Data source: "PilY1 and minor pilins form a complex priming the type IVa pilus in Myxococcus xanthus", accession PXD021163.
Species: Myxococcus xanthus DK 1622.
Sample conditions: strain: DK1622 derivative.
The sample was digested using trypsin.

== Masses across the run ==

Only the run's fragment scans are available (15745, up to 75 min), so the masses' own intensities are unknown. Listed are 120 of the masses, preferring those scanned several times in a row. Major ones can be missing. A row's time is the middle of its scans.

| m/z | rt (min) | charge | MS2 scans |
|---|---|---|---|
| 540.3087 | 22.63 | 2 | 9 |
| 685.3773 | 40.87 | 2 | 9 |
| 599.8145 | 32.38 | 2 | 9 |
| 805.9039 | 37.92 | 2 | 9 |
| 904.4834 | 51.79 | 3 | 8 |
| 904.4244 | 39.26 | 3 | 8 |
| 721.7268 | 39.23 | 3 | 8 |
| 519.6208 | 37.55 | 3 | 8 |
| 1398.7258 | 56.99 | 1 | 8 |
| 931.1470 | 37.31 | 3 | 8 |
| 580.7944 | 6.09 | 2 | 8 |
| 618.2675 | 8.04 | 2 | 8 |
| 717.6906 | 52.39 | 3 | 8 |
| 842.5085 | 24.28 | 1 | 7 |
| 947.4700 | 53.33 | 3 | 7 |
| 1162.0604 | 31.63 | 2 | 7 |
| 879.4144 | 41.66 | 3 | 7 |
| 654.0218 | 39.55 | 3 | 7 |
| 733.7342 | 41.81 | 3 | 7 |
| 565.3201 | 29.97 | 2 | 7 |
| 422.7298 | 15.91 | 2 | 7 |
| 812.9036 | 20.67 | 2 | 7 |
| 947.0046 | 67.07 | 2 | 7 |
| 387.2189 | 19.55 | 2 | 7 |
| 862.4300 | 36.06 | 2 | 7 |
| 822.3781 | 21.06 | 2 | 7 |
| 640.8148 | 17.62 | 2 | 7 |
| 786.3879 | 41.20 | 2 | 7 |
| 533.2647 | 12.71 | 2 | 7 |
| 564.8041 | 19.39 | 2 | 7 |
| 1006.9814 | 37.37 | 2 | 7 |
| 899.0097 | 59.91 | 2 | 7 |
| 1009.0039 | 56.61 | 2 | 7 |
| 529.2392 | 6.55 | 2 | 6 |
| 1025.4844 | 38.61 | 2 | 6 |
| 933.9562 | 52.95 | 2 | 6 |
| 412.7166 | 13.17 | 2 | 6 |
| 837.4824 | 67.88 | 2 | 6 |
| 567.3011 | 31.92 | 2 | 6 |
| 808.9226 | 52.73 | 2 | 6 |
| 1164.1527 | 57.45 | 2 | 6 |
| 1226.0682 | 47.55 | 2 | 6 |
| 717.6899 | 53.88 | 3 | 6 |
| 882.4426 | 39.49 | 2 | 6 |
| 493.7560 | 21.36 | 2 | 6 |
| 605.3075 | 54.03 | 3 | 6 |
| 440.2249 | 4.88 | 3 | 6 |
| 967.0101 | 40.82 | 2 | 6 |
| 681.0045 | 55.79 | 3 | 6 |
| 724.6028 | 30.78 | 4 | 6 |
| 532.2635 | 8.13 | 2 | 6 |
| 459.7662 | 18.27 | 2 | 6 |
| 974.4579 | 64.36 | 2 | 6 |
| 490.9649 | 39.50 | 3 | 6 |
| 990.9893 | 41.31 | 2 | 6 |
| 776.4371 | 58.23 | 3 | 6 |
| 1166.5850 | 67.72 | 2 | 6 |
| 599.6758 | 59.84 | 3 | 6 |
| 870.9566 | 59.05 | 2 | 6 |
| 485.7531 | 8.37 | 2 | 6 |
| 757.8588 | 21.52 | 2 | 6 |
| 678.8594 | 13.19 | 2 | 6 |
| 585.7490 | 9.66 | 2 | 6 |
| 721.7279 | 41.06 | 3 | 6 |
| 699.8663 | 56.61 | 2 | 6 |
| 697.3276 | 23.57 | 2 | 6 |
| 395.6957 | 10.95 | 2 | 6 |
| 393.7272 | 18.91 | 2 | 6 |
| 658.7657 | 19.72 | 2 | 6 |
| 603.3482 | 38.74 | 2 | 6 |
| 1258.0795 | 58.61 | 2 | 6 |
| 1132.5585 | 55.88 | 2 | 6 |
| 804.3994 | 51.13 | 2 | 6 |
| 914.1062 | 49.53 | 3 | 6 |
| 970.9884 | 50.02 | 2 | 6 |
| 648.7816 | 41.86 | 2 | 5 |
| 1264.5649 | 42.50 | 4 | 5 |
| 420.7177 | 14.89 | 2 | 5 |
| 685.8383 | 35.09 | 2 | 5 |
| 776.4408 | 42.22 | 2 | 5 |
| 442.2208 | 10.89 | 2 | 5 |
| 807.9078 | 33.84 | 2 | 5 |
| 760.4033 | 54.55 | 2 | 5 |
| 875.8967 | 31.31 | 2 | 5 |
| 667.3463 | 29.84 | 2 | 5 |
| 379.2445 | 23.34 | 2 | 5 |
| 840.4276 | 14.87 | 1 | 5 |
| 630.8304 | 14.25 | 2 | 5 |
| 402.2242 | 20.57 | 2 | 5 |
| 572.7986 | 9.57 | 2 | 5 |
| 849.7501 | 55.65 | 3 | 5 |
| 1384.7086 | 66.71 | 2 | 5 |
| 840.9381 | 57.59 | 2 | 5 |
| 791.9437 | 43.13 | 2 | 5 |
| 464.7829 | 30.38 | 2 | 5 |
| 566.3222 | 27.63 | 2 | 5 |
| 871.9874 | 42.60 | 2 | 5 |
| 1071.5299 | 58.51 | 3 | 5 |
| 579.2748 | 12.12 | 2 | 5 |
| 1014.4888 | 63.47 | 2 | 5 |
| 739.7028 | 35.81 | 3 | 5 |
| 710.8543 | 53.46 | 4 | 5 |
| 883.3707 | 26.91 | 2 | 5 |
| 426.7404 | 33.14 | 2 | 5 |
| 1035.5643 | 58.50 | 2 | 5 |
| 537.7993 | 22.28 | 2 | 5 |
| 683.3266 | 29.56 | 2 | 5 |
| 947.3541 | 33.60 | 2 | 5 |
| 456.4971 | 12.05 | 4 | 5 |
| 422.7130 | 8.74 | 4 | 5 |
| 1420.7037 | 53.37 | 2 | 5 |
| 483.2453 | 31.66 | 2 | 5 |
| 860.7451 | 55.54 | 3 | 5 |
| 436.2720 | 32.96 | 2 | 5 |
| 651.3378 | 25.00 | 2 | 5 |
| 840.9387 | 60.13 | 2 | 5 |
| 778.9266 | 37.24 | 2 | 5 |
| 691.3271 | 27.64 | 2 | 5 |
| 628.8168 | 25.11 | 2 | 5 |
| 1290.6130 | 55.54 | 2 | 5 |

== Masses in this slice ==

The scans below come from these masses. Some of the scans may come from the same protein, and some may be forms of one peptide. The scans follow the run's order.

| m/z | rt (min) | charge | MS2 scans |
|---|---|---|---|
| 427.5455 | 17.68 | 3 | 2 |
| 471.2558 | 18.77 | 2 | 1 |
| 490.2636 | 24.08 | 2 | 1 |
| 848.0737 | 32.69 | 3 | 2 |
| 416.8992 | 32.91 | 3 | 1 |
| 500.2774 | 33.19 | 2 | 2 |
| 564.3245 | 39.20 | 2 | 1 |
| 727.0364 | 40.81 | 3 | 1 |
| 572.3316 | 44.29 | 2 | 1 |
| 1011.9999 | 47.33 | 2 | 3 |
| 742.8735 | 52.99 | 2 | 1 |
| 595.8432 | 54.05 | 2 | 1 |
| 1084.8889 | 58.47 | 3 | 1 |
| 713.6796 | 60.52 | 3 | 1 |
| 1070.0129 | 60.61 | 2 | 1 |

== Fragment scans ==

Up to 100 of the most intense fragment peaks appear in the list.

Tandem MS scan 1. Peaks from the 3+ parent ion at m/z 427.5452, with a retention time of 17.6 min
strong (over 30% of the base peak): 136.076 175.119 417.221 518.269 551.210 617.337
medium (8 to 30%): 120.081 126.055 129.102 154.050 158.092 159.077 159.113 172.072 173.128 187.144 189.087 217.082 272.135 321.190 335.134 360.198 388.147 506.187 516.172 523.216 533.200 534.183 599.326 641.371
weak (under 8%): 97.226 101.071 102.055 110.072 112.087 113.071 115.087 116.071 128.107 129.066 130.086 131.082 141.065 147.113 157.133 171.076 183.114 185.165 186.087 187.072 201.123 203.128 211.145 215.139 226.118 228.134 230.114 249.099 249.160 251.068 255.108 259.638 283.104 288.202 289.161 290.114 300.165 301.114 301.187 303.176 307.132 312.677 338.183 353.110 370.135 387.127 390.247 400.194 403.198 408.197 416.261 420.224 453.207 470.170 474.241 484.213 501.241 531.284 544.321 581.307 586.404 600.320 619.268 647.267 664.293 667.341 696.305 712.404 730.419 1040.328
Candidates, best first:
1. SEGNYIVTGANR, 99%
From: Uncharacterized protein (MXAN_4860, Q1D2V4)
Explained peaks: {"int GA-CO": 101.071, "Imm-E": 102.055, "Imm-R-NH3": 112.087, "int GA": 129.066, "int TG-CO": 131.082, "Imm-Y": 136.076, "int TG-H2O": 141.065, "y1-NH3": 158.092, "int TG": 159.077, "int GN": 172.072, "int VT-CO": 173.128, "y1": 175.119, "int VT-H2O": 183.114, "int AN": 186.087, "int EG": 187.072, "a2": 189.087, "int VT": 201.123, "b2": 217.082, "int TGA": 230.114, "y5^2": 259.638, "y2-NH3": 272.135, "int EGN-H2O": 283.104, "y2": 289.161, "y6-H2O^2": 300.165, "int EGN": 301.114, "int GNY": 335.134, "y3": 360.198, "b4-H2O": 370.135, "b4": 388.147, "y4-NH3": 400.194, "y4": 417.221, "y5-NH3": 501.241, "y5": 518.269, "a5": 523.216, "b5-H2O": 533.200, "b5-NH3": 534.183, "b5": 551.210, "y6-H2O": 599.326, "y6": 617.337, "b6-NH3": 647.267, "b6": 664.293, "y7-H2O": 712.404, "y7": 730.419}

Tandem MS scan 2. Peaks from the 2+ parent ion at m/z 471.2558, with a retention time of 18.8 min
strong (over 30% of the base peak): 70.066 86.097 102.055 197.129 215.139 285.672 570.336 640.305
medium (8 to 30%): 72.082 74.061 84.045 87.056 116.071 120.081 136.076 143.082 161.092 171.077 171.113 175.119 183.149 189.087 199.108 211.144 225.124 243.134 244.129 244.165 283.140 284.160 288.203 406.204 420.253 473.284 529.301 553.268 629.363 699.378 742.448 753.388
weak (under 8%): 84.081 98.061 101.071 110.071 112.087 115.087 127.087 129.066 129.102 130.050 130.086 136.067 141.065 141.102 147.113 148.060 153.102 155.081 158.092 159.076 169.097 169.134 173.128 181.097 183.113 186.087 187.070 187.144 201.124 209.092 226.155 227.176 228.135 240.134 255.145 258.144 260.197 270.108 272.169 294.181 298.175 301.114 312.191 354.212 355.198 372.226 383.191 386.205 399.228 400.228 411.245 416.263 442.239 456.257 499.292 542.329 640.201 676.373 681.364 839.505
Candidates, best first:
1. ELEPGQLR, 99%
From: DNA-binding protein (MXAN_7369, Q1CVU7)
Explained peaks: {"Imm-P": 70.066, "Imm-E-H2O": 84.045, "Imm-L/I": 86.097, "Imm-Q": 101.071, "a1": 102.055, "Imm-R-NH3": 112.087, "int PG-CO": 127.087, "int PG": 155.081, "y1-NH3": 158.092, "y1": 175.119, "int GQ": 186.087, "a2": 215.139, "b2-H2O": 225.124, "b2": 243.134, "int PGQ": 283.140, "y5^2": 285.672, "y2": 288.203, "y3": 416.263, "y4-NH3": 456.257, "y4": 473.284, "y5": 570.336, "y6-H2O": 681.364, "y6": 699.378}
Probably co-isolated: TPLSAVQPK (2+, m/z 470.78): y1 147.113, b2 199.108, y2 244.165, b3 312.191, y3 372.226, y5 542.329, y6 629.363, y7 742.448

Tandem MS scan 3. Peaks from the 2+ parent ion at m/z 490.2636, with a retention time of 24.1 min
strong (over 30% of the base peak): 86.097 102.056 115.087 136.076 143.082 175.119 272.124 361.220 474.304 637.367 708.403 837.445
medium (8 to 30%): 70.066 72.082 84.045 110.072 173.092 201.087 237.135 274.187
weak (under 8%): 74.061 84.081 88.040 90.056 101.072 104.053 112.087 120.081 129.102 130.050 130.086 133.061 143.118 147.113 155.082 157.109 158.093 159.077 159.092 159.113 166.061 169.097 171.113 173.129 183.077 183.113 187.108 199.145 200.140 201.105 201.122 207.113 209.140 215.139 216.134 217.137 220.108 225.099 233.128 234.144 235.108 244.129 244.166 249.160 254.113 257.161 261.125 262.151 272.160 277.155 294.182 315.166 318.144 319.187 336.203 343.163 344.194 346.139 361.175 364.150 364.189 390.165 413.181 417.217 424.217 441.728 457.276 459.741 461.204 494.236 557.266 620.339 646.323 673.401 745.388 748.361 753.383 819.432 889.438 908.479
Candidates, best first:
1. AAEAYLSVR, 99%
From: Conserved domain protein (MXAN_0751, Q1DEA6)
Explained peaks: {"Imm-V": 72.082, "Imm-E-H2O": 84.045, "Imm-L/I": 86.097, "Imm-E": 102.056, "Imm-R-NH3": 112.087, "a2": 115.087, "Imm-Y": 136.076, "b2": 143.082, "y1-H2O": 157.109, "y1-NH3": 158.093, "int SV-CO": 159.113, "int SV-H2O": 169.097, "int AE-CO": 173.092, "int LS-CO": 173.129, "y1": 175.119, "int AE-H2O": 183.077, "int LS-H2O": 183.113, "int SV": 187.108, "int AE": 201.087, "int LS": 201.122, "int AY-CO": 207.113, "int AY": 235.108, "a3": 244.129, "int YL-CO": 249.160, "b3-H2O": 254.113, "y2-NH3": 257.161, "b3": 272.124, "y2": 274.187, "int YL": 277.155, "a4": 315.166, "y5^2": 319.187, "b4": 343.163, "y3-NH3": 344.194, "int EAY-H2O": 346.139, "y3": 361.220, "int EAY": 364.150, "int YLS": 364.189, "y4-NH3": 457.276, "y4": 474.304, "y5-NH3": 620.339, "y5": 637.367, "y6": 708.403, "y7-H2O": 819.432, "y7": 837.445, "y8": 908.479}

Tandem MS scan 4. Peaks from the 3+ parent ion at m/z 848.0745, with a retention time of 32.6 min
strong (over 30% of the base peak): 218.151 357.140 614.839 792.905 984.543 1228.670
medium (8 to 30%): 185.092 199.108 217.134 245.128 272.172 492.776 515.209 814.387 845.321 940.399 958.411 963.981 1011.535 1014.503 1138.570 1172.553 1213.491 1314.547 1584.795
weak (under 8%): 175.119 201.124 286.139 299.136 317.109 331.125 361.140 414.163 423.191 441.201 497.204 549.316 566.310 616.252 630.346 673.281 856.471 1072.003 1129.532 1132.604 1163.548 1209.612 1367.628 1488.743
Candidates, best first:
1. TPSGGDTGGDLPSGDPFPTRPSVEAK, 98%
From: Conserved domain protein (MXAN_0751, Q1DEA6)
Explained peaks: {"int PS": 185.092, "b2": 199.108, "y2-NH3": 201.124, "int PF-CO": 217.134, "y2": 218.151, "int PF": 245.128, "b3": 286.139, "int PSGG": 299.136, "int SGGD": 317.109, "int GGDT": 331.125, "int PSGD": 357.140, "int PSGGD": 414.163, "y9^2": 492.776, "b6-H2O": 497.204, "b6": 515.209, "y10^2": 566.310, "y11^2": 614.839, "b7": 616.252, "y6": 630.346, "b8": 673.281, "y15^2": 792.905, "y25^3": 814.387, "b10": 845.321, "b11-H2O": 940.399, "b11": 958.411, "y19^2": 963.981, "y9": 984.543, "y20^2": 1014.503, "y21^2": 1072.003, "y24-H2O^2": 1163.548, "y24^2": 1172.553, "y11": 1228.670, "b15": 1314.547, "y15": 1584.795}

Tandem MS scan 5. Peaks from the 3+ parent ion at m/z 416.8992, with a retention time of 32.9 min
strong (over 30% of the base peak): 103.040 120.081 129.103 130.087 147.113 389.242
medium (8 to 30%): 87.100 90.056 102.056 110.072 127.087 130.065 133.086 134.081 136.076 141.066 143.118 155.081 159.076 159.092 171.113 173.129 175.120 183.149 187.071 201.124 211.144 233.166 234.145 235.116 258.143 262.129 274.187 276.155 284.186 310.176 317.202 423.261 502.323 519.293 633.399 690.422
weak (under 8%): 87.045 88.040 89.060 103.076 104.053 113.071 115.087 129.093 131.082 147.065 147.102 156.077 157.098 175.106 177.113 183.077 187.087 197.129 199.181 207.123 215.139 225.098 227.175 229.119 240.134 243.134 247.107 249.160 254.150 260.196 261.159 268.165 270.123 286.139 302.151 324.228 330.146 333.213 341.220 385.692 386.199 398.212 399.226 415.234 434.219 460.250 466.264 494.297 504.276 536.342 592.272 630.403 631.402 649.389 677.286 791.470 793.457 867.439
Candidates, best first:
1. ADLGTTGPIIYK, 99%
From: Uncharacterized protein (MXAN_4860, Q1D2V4)
Explained peaks: {"Imm-D": 88.040, "y1-H2O": 129.103, "y1-NH3": 130.087, "Imm-Y": 136.076, "y1": 147.113, "a2": 159.076, "b2": 187.071, "int GPI": 268.165, "int DLG": 286.139, "y2": 310.176, "y5^2": 317.202, "int PII": 324.228, "y3": 423.261, "y9-H2O^2": 466.264, "y4": 536.342, "y5": 633.399, "y6": 690.422, "y7": 791.470}

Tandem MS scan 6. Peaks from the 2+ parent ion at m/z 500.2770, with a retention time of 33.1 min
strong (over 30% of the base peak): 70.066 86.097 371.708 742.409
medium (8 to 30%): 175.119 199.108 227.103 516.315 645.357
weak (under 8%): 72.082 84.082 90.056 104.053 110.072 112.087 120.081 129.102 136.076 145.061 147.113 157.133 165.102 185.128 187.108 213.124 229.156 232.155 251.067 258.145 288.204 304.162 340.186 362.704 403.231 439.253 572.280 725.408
Candidates, best first:
1. SGLPELVER, 99%
From: Conserved domain protein (MXAN_0751, Q1DEA6)
Explained peaks: {"Imm-P": 70.066, "Imm-V": 72.082, "Imm-L/I": 86.097, "Imm-R-NH3": 112.087, "b2": 145.061, "y1": 175.119, "int PE-CO": 199.108, "int PE": 227.103, "b3": 258.145, "y2": 304.162, "int LPE": 340.186, "y6-H2O^2": 362.704, "y6^2": 371.708, "y3": 403.231, "int PELV": 439.253, "y4": 516.315, "y5": 645.357, "y6": 742.409}

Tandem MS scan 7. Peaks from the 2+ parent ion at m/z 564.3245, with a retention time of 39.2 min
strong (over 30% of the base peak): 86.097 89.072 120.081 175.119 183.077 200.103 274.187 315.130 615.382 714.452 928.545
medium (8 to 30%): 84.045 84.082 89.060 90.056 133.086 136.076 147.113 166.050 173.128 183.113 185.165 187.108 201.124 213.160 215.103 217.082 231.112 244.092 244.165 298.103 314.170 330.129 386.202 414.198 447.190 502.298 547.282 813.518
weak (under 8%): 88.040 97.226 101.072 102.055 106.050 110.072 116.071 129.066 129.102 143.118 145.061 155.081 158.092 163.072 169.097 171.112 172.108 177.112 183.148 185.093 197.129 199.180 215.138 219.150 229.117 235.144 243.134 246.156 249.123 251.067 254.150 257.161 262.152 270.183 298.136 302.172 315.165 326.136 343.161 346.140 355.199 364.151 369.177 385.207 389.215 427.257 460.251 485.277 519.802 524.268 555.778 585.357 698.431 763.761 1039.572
Candidates, best first:
1. AQDVVILDVR, 99%
From: Ribosomal silencing factor RsfS (rsfS, Q1DCX4)
Explained peaks: {"Imm-Q-NH3": 84.045, "Imm-L/I": 86.097, "Imm-D": 88.040, "Imm-Q": 101.072, "y1-NH3": 158.092, "a2": 172.108, "y1": 175.119, "b2-NH3": 183.077, "int VI-CO": 185.165, "int DV-CO": 187.108, "b2": 200.103, "int LD-CO": 201.124, "int VI": 213.160, "int DV": 215.103, "int LD": 229.117, "int QD": 244.092, "y2-NH3": 257.161, "y2": 274.187, "b3-NH3": 298.103, "int DVV": 314.170, "b3": 315.130, "int QDV": 343.161, "a4": 386.202, "y3": 389.215, "b4": 414.198, "int DVVI": 427.257, "y4-NH3": 485.277, "y4": 502.298, "y9-H2O^2": 519.802, "y5": 615.382, "y6": 714.452, "y7": 813.518, "y8": 928.545, "y9-NH3": 1039.572}

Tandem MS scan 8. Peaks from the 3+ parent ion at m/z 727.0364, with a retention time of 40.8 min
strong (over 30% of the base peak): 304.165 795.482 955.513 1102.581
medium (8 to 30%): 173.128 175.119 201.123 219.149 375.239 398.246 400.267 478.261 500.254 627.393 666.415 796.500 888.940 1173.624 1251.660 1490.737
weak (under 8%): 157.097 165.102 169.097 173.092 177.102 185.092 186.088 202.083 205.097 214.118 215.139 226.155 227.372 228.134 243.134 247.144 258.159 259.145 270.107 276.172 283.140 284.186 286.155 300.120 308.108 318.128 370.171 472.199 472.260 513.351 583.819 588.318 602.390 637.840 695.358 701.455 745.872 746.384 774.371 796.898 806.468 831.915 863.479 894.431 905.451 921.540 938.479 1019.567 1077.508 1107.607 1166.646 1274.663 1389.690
Candidates, best first:
1. VGFVNATTDTAFC(+57.02)PANLPKR, 99%
From: Uncharacterized protein (MXAN_4860, Q1D2V4)
Explained peaks: {"b2": 157.097, "int PA": 169.097, "int AT": 173.092, "y1": 175.119, "int GF-CO": 177.102, "int NA": 186.088, "int GF": 205.097, "int VN": 214.118, "int FV-CO": 219.149, "int PK": 226.155, "int NL": 228.134, "int FV": 247.144, "a3": 276.172, "int PAN": 283.140, "b3-H2O": 286.155, "int TTD-H2O": 300.120, "b3": 304.165, "int FC(+57.02)": 308.108, "int TTD": 318.128, "y7^2": 398.246, "y3": 400.267, "y8^2": 478.261, "b5-NH3": 500.254, "y4": 513.351, "b6": 588.318, "y5": 627.393, "y11^2": 637.840, "y12^2": 695.358, "y13^2": 745.872, "y7": 795.482, "y15^2": 831.915, "y16^2": 888.940, "y17^2": 938.479, "y8": 955.513, "b11": 1077.508, "y9": 1102.581, "y10": 1173.624, "y11": 1274.663, "y12": 1389.690, "y13": 1490.737}

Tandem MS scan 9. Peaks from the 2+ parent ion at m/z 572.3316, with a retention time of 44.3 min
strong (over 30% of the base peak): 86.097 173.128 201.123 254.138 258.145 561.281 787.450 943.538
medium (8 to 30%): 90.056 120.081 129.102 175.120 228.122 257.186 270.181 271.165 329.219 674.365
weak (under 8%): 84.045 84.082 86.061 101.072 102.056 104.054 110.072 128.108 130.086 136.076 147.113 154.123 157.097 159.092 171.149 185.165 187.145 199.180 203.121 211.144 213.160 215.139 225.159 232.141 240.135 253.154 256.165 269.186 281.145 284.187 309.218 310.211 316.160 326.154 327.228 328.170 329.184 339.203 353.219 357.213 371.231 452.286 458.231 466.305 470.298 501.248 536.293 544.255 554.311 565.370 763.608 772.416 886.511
Candidates, best first:
1. TVGVLLPMTGR, 99%
From: Conserved domain protein (MXAN_0751, Q1DEA6)
Explained peaks: {"Imm-L/I": 86.097, "Imm-M": 104.054, "int VG-CO": 129.102, "int VG": 157.097, "a2": 173.128, "y1": 175.120, "int VL-CO": 185.165, "b2": 201.123, "int LP": 211.144, "int VL": 213.160, "y2": 232.141, "b3-H2O": 240.135, "int VGV": 256.165, "b3": 258.145, "int GVL": 270.181, "y5^2": 281.145, "y3-NH3": 316.160, "a4": 329.219, "b4-H2O": 339.203, "b4": 357.213, "b5-H2O": 452.286, "b5": 470.298, "y5-NH3": 544.255, "y5": 561.281, "b6-H2O": 565.370, "y6": 674.365, "y7": 787.450, "y8": 886.511, "y9": 943.538}

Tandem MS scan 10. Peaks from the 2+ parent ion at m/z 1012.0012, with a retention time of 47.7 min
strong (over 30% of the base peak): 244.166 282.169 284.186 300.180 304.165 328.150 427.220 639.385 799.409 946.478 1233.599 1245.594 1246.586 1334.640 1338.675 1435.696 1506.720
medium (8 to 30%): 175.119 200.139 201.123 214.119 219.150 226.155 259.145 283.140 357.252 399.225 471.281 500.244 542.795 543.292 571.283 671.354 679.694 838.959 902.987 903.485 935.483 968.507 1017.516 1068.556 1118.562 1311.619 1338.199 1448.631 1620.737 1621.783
Relative to scan 8, this peptide measures about 156.10 Da lighter. Recurring here: scan 8's b3. Moved by the same mass: scan 8's y3 to 244.166 (y2 here), y4 to 357.252 (y3 here), y7 to 639.385 (y6 here), y8 to 799.409 (y7 here), y9 to 946.478 (y8 here).
Candidates, best first:
1. VGFVNATTDTAFC(+57.02)PANLPK, 99%
From: Uncharacterized protein (MXAN_4860, Q1D2V4)
Explained peaks: {"int VN": 214.119, "y2-H2O": 226.155, "y2": 244.166, "int PAN": 283.140, "b3": 304.165, "y3": 357.252, "b5-NH3": 500.244, "b6-NH3": 571.283, "y6": 639.385, "b7-H2O": 671.354, "y7": 799.409, "y8": 946.478, "y9": 1017.516, "y10": 1118.562, "y11": 1233.599, "y12": 1334.640, "y13": 1435.696, "y14": 1506.720, "y15": 1620.737}

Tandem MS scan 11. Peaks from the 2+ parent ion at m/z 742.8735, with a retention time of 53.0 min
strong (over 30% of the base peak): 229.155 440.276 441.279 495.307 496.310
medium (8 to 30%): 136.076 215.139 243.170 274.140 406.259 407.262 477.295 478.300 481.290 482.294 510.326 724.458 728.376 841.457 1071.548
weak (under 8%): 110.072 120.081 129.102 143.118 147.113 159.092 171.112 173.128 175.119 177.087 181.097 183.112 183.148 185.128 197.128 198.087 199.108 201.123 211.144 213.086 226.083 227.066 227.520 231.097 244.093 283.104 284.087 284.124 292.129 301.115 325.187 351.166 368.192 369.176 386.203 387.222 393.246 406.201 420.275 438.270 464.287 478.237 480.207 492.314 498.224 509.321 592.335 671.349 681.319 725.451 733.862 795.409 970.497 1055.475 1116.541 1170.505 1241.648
Candidates, best first:
1. QDGITELGSYVFR, 90%
From: Conserved domain protein (MXAN_0751, Q1DEA6)
Explained peaks: {"Imm-F": 120.081, "Imm-Y": 136.076, "y1": 175.119, "b2-H2O": 226.083, "b2-NH3": 227.066, "b2": 244.093, "b3-H2O": 283.104, "b3-NH3": 284.087, "b3": 301.115, "b5-NH3": 498.224, "y5": 671.349, "y6": 728.376, "precursor-H2O^2": 733.862, "y7": 841.457, "y8": 970.497, "y9": 1071.548, "y11": 1241.648}

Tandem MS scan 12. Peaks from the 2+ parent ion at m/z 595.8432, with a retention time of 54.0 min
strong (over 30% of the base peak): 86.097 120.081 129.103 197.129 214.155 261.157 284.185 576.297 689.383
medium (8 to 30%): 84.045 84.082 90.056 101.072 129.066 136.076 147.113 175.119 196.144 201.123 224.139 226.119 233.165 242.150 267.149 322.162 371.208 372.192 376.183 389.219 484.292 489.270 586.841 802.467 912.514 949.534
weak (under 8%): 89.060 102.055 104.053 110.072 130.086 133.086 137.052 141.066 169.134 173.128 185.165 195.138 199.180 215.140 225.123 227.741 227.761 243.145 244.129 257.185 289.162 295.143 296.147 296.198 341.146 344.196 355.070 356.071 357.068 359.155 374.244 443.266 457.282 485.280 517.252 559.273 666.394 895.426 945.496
Candidates, best first:
1. QLFLLSIDNK, 99%
From: Conserved domain protein (MXAN_0751, Q1DEA6)
Explained peaks: {"Imm-Q-NH3": 84.045, "Imm-K-NH3": 84.082, "Imm-L/I": 86.097, "a1": 101.072, "Imm-F": 120.081, "y1-H2O": 129.103, "y1-NH3": 130.086, "y1": 147.113, "int LS-CO": 173.128, "int LS": 201.123, "a2": 214.155, "b2-H2O": 224.139, "b2-NH3": 225.123, "b2": 242.150, "y2-H2O": 243.145, "y2-NH3": 244.129, "y2": 261.157, "y3-NH3": 359.155, "b3-H2O": 371.208, "b3-NH3": 372.192, "int LFL": 374.244, "y3": 376.183, "b3": 389.219, "b4-H2O": 484.292, "b4-NH3": 485.280, "y4": 489.270, "y5-NH3": 559.273, "y5": 576.297, "precursor-H2O^2": 586.841, "y6": 689.383, "y7": 802.467, "b8-H2O": 912.514, "y8": 949.534}

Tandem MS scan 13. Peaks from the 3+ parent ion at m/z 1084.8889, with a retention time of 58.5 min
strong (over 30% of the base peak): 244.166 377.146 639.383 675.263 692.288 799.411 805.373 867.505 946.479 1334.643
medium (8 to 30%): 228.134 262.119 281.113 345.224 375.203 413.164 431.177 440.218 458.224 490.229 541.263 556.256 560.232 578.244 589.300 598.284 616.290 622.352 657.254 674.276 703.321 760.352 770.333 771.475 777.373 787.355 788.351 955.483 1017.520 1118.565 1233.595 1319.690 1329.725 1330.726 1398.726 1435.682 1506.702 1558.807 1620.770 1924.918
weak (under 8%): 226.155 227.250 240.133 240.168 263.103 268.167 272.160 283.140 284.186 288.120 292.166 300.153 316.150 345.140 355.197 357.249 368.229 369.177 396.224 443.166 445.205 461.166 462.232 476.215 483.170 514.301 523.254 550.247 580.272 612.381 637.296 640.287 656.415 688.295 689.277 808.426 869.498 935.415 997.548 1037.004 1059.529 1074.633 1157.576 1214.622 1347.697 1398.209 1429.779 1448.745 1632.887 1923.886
Relative to scan 10, the neutral mass is about 1229.66 Da heavier. The peaks in common include that scan's y8, y9, y10, y11, y12, y13, y14 and y15.
Candidates, best first:
1. ADLGTTGPIIYKVGFVNATTDTAFC(+57.02)PANLPK, 99%
From: Uncharacterized protein (MXAN_4860, Q1D2V4)
Explained peaks: {"y2-H2O": 226.155, "y2": 244.166, "int GPI": 268.167, "a3": 272.160, "int PAN": 283.140, "int DTA": 288.120, "b3": 300.153, "y3": 357.249, "int PANL": 396.224, "b5-H2O": 440.218, "int C(+57.02)PAN": 443.166, "b5": 458.224, "b6-H2O": 541.263, "b7-H2O": 598.284, "b7": 616.290, "y6-NH3": 622.352, "y6": 639.383, "y7": 799.411, "b9-H2O": 808.426, "y8": 946.479, "y9": 1017.520, "b21-NH3^2": 1059.529, "y10": 1118.565, "y21^2": 1157.576, "y11": 1233.595, "b13": 1329.725, "b13 iso1": 1330.726, "y12": 1334.643, "y25^2": 1347.697, "y26^2": 1398.209, "y13": 1435.682, "y27^2": 1448.745, "y14": 1506.702, "y15": 1620.770, "b16": 1632.887}

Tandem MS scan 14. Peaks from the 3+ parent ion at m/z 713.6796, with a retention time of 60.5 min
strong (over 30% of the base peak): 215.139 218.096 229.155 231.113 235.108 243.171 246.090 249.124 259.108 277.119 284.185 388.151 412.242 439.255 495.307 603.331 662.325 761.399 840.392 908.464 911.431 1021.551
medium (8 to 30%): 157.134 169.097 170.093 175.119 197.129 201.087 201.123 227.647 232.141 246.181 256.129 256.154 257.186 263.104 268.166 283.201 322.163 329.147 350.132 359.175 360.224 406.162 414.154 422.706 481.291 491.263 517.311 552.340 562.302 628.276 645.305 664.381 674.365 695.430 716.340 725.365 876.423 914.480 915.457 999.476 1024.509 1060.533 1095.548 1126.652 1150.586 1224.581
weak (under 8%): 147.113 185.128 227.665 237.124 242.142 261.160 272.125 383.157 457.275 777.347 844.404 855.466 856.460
Candidates, best first:
1. NMLTNAAQAEAIADYAMNVK, 99%
From: Conserved domain protein (MXAN_0751, Q1DEA6)
Explained peaks: {"y1": 147.113, "a2": 218.096, "y2-NH3": 229.155, "b2": 246.090, "y2": 246.181, "int AEA": 272.125, "int QAE": 329.147, "int ADY": 350.132, "b3": 359.175, "y3": 360.224, "y4": 491.263, "y5": 562.302, "b6-NH3": 628.276, "b6": 645.305, "b7": 716.340, "y6": 725.365, "y7": 840.392, "b8": 844.404, "y8": 911.431, "y9": 1024.509, "y10": 1095.548, "y11": 1224.581}

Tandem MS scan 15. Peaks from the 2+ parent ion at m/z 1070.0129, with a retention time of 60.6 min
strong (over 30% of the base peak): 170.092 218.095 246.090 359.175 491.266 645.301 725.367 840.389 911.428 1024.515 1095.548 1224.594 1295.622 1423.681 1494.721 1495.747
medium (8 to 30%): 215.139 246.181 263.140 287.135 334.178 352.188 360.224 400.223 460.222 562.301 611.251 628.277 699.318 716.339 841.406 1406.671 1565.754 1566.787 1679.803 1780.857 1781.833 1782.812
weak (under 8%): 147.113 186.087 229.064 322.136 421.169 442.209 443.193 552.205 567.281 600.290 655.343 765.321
Same neutral mass as scan 14, in a different charge state and at about the same time. Recurring here: that scan's y4, y5, y6, y7, y8, y9, y10 and y11.
Candidates, best first:
1. NMLTNAAQAEAIADYAMNVK, 99%
From: Conserved domain protein (MXAN_0751, Q1DEA6)
Explained peaks: {"y1": 147.113, "int NA": 186.087, "int LT": 215.139, "a2": 218.095, "b2-NH3": 229.064, "b2": 246.090, "y2": 246.181, "int TNA": 287.135, "b3": 359.175, "y3": 360.224, "int ADYA": 421.169, "b4-H2O": 442.209, "b4-NH3": 443.193, "b4": 460.222, "y4": 491.266, "y5": 562.301, "b6-NH3": 628.277, "b6": 645.301, "b7-NH3": 699.318, "b7": 716.339, "y6": 725.367, "y7": 840.389, "y8": 911.428, "y9": 1024.515, "y10": 1095.548, "y11": 1224.594, "y12": 1295.622, "y13-NH3": 1406.671, "y13": 1423.681, "y14": 1494.721, "y15": 1565.754, "y16": 1679.803, "y17": 1780.857}

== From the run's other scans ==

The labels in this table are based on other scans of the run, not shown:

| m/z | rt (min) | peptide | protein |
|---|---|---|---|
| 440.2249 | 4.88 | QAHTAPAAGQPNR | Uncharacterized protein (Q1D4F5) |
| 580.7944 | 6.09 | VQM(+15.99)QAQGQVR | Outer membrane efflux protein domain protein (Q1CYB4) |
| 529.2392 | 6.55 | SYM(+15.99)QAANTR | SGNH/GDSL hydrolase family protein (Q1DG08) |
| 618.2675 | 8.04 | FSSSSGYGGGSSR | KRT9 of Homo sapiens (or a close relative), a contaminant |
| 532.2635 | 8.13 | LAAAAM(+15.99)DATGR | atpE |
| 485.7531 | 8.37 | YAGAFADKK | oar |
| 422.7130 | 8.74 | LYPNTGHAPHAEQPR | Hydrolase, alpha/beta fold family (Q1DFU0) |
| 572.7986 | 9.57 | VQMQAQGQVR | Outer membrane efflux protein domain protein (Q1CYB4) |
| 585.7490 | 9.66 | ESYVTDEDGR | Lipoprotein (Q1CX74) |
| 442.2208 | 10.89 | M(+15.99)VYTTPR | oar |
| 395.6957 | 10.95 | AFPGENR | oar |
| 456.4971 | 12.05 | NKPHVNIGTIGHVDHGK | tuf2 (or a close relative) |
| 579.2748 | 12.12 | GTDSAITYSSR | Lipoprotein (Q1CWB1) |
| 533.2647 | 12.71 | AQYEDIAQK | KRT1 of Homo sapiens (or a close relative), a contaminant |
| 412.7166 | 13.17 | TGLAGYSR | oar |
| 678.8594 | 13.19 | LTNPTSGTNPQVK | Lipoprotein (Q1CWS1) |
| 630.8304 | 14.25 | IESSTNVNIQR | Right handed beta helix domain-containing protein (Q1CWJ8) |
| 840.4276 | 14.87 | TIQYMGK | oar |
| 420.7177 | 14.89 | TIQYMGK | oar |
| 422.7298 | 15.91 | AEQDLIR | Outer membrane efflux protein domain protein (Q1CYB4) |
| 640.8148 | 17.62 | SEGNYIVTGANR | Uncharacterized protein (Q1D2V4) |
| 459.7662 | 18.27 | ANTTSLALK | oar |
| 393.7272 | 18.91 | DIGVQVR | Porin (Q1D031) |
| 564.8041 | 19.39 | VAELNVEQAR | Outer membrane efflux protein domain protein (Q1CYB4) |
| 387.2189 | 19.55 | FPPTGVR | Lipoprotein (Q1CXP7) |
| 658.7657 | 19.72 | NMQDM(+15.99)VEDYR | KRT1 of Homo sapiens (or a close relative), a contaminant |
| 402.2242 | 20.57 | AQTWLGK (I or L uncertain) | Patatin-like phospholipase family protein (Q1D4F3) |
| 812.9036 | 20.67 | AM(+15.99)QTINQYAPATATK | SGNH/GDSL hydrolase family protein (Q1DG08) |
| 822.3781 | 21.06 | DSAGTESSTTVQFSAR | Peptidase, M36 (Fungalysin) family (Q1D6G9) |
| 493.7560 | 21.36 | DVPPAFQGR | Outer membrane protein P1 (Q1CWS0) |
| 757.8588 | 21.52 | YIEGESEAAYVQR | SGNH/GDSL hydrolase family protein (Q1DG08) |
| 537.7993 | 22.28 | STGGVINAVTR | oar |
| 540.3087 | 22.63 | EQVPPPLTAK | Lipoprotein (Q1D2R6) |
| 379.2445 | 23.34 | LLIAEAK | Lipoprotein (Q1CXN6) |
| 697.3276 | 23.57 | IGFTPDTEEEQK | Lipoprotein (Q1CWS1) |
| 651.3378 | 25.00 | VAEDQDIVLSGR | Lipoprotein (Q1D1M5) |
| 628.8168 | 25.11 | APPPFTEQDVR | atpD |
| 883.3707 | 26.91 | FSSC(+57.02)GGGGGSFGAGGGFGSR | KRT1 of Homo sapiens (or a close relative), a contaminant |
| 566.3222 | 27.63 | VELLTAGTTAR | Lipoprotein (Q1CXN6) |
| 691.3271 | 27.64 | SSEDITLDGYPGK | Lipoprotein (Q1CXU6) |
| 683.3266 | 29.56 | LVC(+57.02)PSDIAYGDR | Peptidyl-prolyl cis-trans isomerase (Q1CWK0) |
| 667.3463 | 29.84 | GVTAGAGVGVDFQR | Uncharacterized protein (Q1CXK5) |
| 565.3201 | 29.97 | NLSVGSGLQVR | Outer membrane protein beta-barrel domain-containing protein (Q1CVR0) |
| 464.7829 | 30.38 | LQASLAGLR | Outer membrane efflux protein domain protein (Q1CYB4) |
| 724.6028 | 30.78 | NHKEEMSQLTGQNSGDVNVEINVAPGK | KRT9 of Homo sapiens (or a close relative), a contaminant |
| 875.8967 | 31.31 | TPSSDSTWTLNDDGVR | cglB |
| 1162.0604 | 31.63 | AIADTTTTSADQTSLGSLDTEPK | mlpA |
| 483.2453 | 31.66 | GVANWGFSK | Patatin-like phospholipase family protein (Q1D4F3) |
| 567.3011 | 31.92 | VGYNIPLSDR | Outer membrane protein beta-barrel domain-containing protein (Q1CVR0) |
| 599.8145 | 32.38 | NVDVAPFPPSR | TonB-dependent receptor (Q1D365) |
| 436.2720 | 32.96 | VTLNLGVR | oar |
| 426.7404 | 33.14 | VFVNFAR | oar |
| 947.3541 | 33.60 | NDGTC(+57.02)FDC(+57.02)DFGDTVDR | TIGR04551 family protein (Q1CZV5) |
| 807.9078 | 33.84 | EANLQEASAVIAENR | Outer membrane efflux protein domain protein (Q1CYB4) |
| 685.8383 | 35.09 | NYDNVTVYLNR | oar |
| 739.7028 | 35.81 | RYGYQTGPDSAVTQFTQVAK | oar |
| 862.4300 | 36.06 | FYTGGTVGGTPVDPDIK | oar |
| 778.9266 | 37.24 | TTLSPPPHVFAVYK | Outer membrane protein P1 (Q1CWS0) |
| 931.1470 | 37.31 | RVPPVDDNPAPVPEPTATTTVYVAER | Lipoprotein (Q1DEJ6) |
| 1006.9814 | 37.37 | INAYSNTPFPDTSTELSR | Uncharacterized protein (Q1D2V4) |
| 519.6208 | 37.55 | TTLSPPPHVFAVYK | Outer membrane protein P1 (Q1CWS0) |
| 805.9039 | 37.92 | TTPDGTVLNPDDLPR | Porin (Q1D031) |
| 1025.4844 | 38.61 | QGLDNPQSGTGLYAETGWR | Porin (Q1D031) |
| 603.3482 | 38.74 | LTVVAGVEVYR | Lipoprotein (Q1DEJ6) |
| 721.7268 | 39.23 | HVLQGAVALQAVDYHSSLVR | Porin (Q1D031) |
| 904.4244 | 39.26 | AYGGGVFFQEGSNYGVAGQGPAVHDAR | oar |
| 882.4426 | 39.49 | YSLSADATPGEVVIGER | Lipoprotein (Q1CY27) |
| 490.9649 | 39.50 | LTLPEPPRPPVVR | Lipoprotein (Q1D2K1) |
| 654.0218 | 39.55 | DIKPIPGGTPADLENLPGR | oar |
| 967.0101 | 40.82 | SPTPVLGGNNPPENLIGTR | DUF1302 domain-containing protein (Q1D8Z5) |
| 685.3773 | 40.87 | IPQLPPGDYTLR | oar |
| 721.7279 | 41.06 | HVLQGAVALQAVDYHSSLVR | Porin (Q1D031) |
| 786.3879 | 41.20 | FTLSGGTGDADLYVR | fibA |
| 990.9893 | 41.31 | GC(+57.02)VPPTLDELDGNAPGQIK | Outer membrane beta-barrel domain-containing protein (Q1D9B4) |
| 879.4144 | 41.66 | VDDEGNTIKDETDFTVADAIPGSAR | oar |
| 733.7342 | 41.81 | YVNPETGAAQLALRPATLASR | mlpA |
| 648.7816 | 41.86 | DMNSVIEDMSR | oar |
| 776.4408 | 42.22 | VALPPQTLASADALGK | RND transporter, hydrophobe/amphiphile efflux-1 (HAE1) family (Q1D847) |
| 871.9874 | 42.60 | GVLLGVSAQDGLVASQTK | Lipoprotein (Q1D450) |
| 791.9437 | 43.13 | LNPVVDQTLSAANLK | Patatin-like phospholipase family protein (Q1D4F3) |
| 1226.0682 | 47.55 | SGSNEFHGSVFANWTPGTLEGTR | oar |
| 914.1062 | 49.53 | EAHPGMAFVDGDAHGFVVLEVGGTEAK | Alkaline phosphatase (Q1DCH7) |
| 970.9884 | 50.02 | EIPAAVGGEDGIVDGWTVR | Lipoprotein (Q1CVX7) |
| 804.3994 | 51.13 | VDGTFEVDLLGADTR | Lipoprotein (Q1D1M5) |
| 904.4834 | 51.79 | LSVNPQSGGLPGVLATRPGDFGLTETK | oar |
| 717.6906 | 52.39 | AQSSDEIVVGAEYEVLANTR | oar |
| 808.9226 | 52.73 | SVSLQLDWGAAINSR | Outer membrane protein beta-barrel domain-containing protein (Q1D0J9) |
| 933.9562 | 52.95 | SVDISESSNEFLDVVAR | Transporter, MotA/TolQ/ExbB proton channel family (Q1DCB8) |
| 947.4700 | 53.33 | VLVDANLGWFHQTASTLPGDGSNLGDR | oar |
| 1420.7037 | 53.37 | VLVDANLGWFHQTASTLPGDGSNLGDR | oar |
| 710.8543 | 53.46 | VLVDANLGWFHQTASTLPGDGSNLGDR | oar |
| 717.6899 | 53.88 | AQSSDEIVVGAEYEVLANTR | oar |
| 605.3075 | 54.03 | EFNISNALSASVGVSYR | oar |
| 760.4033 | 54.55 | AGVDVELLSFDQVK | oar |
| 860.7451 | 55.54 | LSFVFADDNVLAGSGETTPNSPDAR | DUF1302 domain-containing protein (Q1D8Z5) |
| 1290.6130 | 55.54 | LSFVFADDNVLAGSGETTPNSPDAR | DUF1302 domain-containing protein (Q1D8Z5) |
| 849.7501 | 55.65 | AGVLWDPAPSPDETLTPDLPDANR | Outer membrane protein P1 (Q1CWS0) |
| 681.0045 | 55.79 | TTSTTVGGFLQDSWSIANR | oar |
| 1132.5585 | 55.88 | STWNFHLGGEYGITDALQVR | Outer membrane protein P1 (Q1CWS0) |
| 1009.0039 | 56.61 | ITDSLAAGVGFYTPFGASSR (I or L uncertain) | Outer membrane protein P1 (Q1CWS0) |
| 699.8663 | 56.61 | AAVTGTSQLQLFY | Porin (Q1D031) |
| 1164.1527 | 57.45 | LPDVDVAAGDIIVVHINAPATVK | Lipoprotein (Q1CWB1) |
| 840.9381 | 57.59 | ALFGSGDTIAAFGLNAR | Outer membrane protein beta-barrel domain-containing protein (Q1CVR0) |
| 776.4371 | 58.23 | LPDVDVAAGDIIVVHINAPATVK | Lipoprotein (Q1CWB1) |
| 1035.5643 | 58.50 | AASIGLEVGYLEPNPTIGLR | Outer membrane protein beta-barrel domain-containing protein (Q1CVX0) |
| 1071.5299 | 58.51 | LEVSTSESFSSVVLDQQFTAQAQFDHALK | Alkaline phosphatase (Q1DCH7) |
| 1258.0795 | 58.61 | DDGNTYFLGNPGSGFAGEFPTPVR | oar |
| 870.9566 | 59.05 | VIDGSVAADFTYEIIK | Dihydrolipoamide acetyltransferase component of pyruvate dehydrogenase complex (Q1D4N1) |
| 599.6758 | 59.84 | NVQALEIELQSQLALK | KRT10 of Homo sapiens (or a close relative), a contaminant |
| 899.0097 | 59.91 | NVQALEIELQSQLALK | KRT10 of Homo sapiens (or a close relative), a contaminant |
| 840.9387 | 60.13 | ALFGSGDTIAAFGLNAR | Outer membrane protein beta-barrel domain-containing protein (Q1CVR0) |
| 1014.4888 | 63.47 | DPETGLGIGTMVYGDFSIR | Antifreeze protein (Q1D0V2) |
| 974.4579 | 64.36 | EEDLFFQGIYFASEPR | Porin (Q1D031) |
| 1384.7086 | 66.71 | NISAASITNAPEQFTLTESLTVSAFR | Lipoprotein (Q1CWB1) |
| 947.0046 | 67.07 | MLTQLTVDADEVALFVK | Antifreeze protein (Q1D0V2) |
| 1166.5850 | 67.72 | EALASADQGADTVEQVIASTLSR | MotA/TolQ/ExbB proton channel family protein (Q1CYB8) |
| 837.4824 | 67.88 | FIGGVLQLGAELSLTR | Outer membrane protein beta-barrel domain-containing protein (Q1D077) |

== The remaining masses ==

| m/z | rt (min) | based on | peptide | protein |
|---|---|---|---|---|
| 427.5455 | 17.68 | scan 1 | SEGNYIVTGANR | Uncharacterized protein (Q1D2V4) |
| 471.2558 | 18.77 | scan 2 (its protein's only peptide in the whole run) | ELEPGQLR | DNA-binding protein (Q1CVU7) (rests on one peptide) |
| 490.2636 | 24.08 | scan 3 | AAEAYLSVR | Conserved domain protein (Q1DEA6) |
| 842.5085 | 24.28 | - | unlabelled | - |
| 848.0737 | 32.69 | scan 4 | TPSGGDTGGDLPSGDPFPTRPSVEAK | Conserved domain protein (Q1DEA6) |
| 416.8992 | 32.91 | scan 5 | ADLGTTGPIIYK | Uncharacterized protein (Q1D2V4) |
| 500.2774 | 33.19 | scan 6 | SGLPELVER | Conserved domain protein (Q1DEA6) |
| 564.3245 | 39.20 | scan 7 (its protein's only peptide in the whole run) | AQDVVILDVR | rsfS (rests on one peptide) |
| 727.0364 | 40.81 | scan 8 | VGFVNATTDTAFC(+57.02)PANLPKR | Uncharacterized protein (Q1D2V4) |
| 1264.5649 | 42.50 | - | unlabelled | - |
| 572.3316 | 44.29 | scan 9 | TVGVLLPMTGR | Conserved domain protein (Q1DEA6) |
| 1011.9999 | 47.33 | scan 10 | VGFVNATTDTAFC(+57.02)PANLPK | Uncharacterized protein (Q1D2V4) |
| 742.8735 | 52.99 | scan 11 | QDGITELGSYVFR | Conserved domain protein (Q1DEA6) |
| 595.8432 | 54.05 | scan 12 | QLFLLSIDNK | Conserved domain protein (Q1DEA6) |
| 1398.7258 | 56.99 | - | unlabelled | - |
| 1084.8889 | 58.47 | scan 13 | ADLGTTGPIIYKVGFVNATTDTAFC(+57.02)PANLPK | Uncharacterized protein (Q1D2V4) |
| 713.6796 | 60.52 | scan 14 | NMLTNAAQAEAIADYAMNVK | Conserved domain protein (Q1DEA6) |
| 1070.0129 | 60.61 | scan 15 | NMLTNAAQAEAIADYAMNVK | Conserved domain protein (Q1DEA6) |

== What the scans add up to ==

- Scans 1, 5, 8, 10 and 13: 5 peptides of Uncharacterized protein (MXAN_4860, Q1D2V4). These scans cover residues 203-234 and 274-285 of its 322 residues.
- Scans 3, 4, 6, 9, 11, 12, 14 and 15: 7 peptides of Conserved domain protein (MXAN_0751, Q1DEA6). These scans cover residues 33-58, 83-91, 301-311, 391-423, 586-594 and 694-703 of its 726 residues.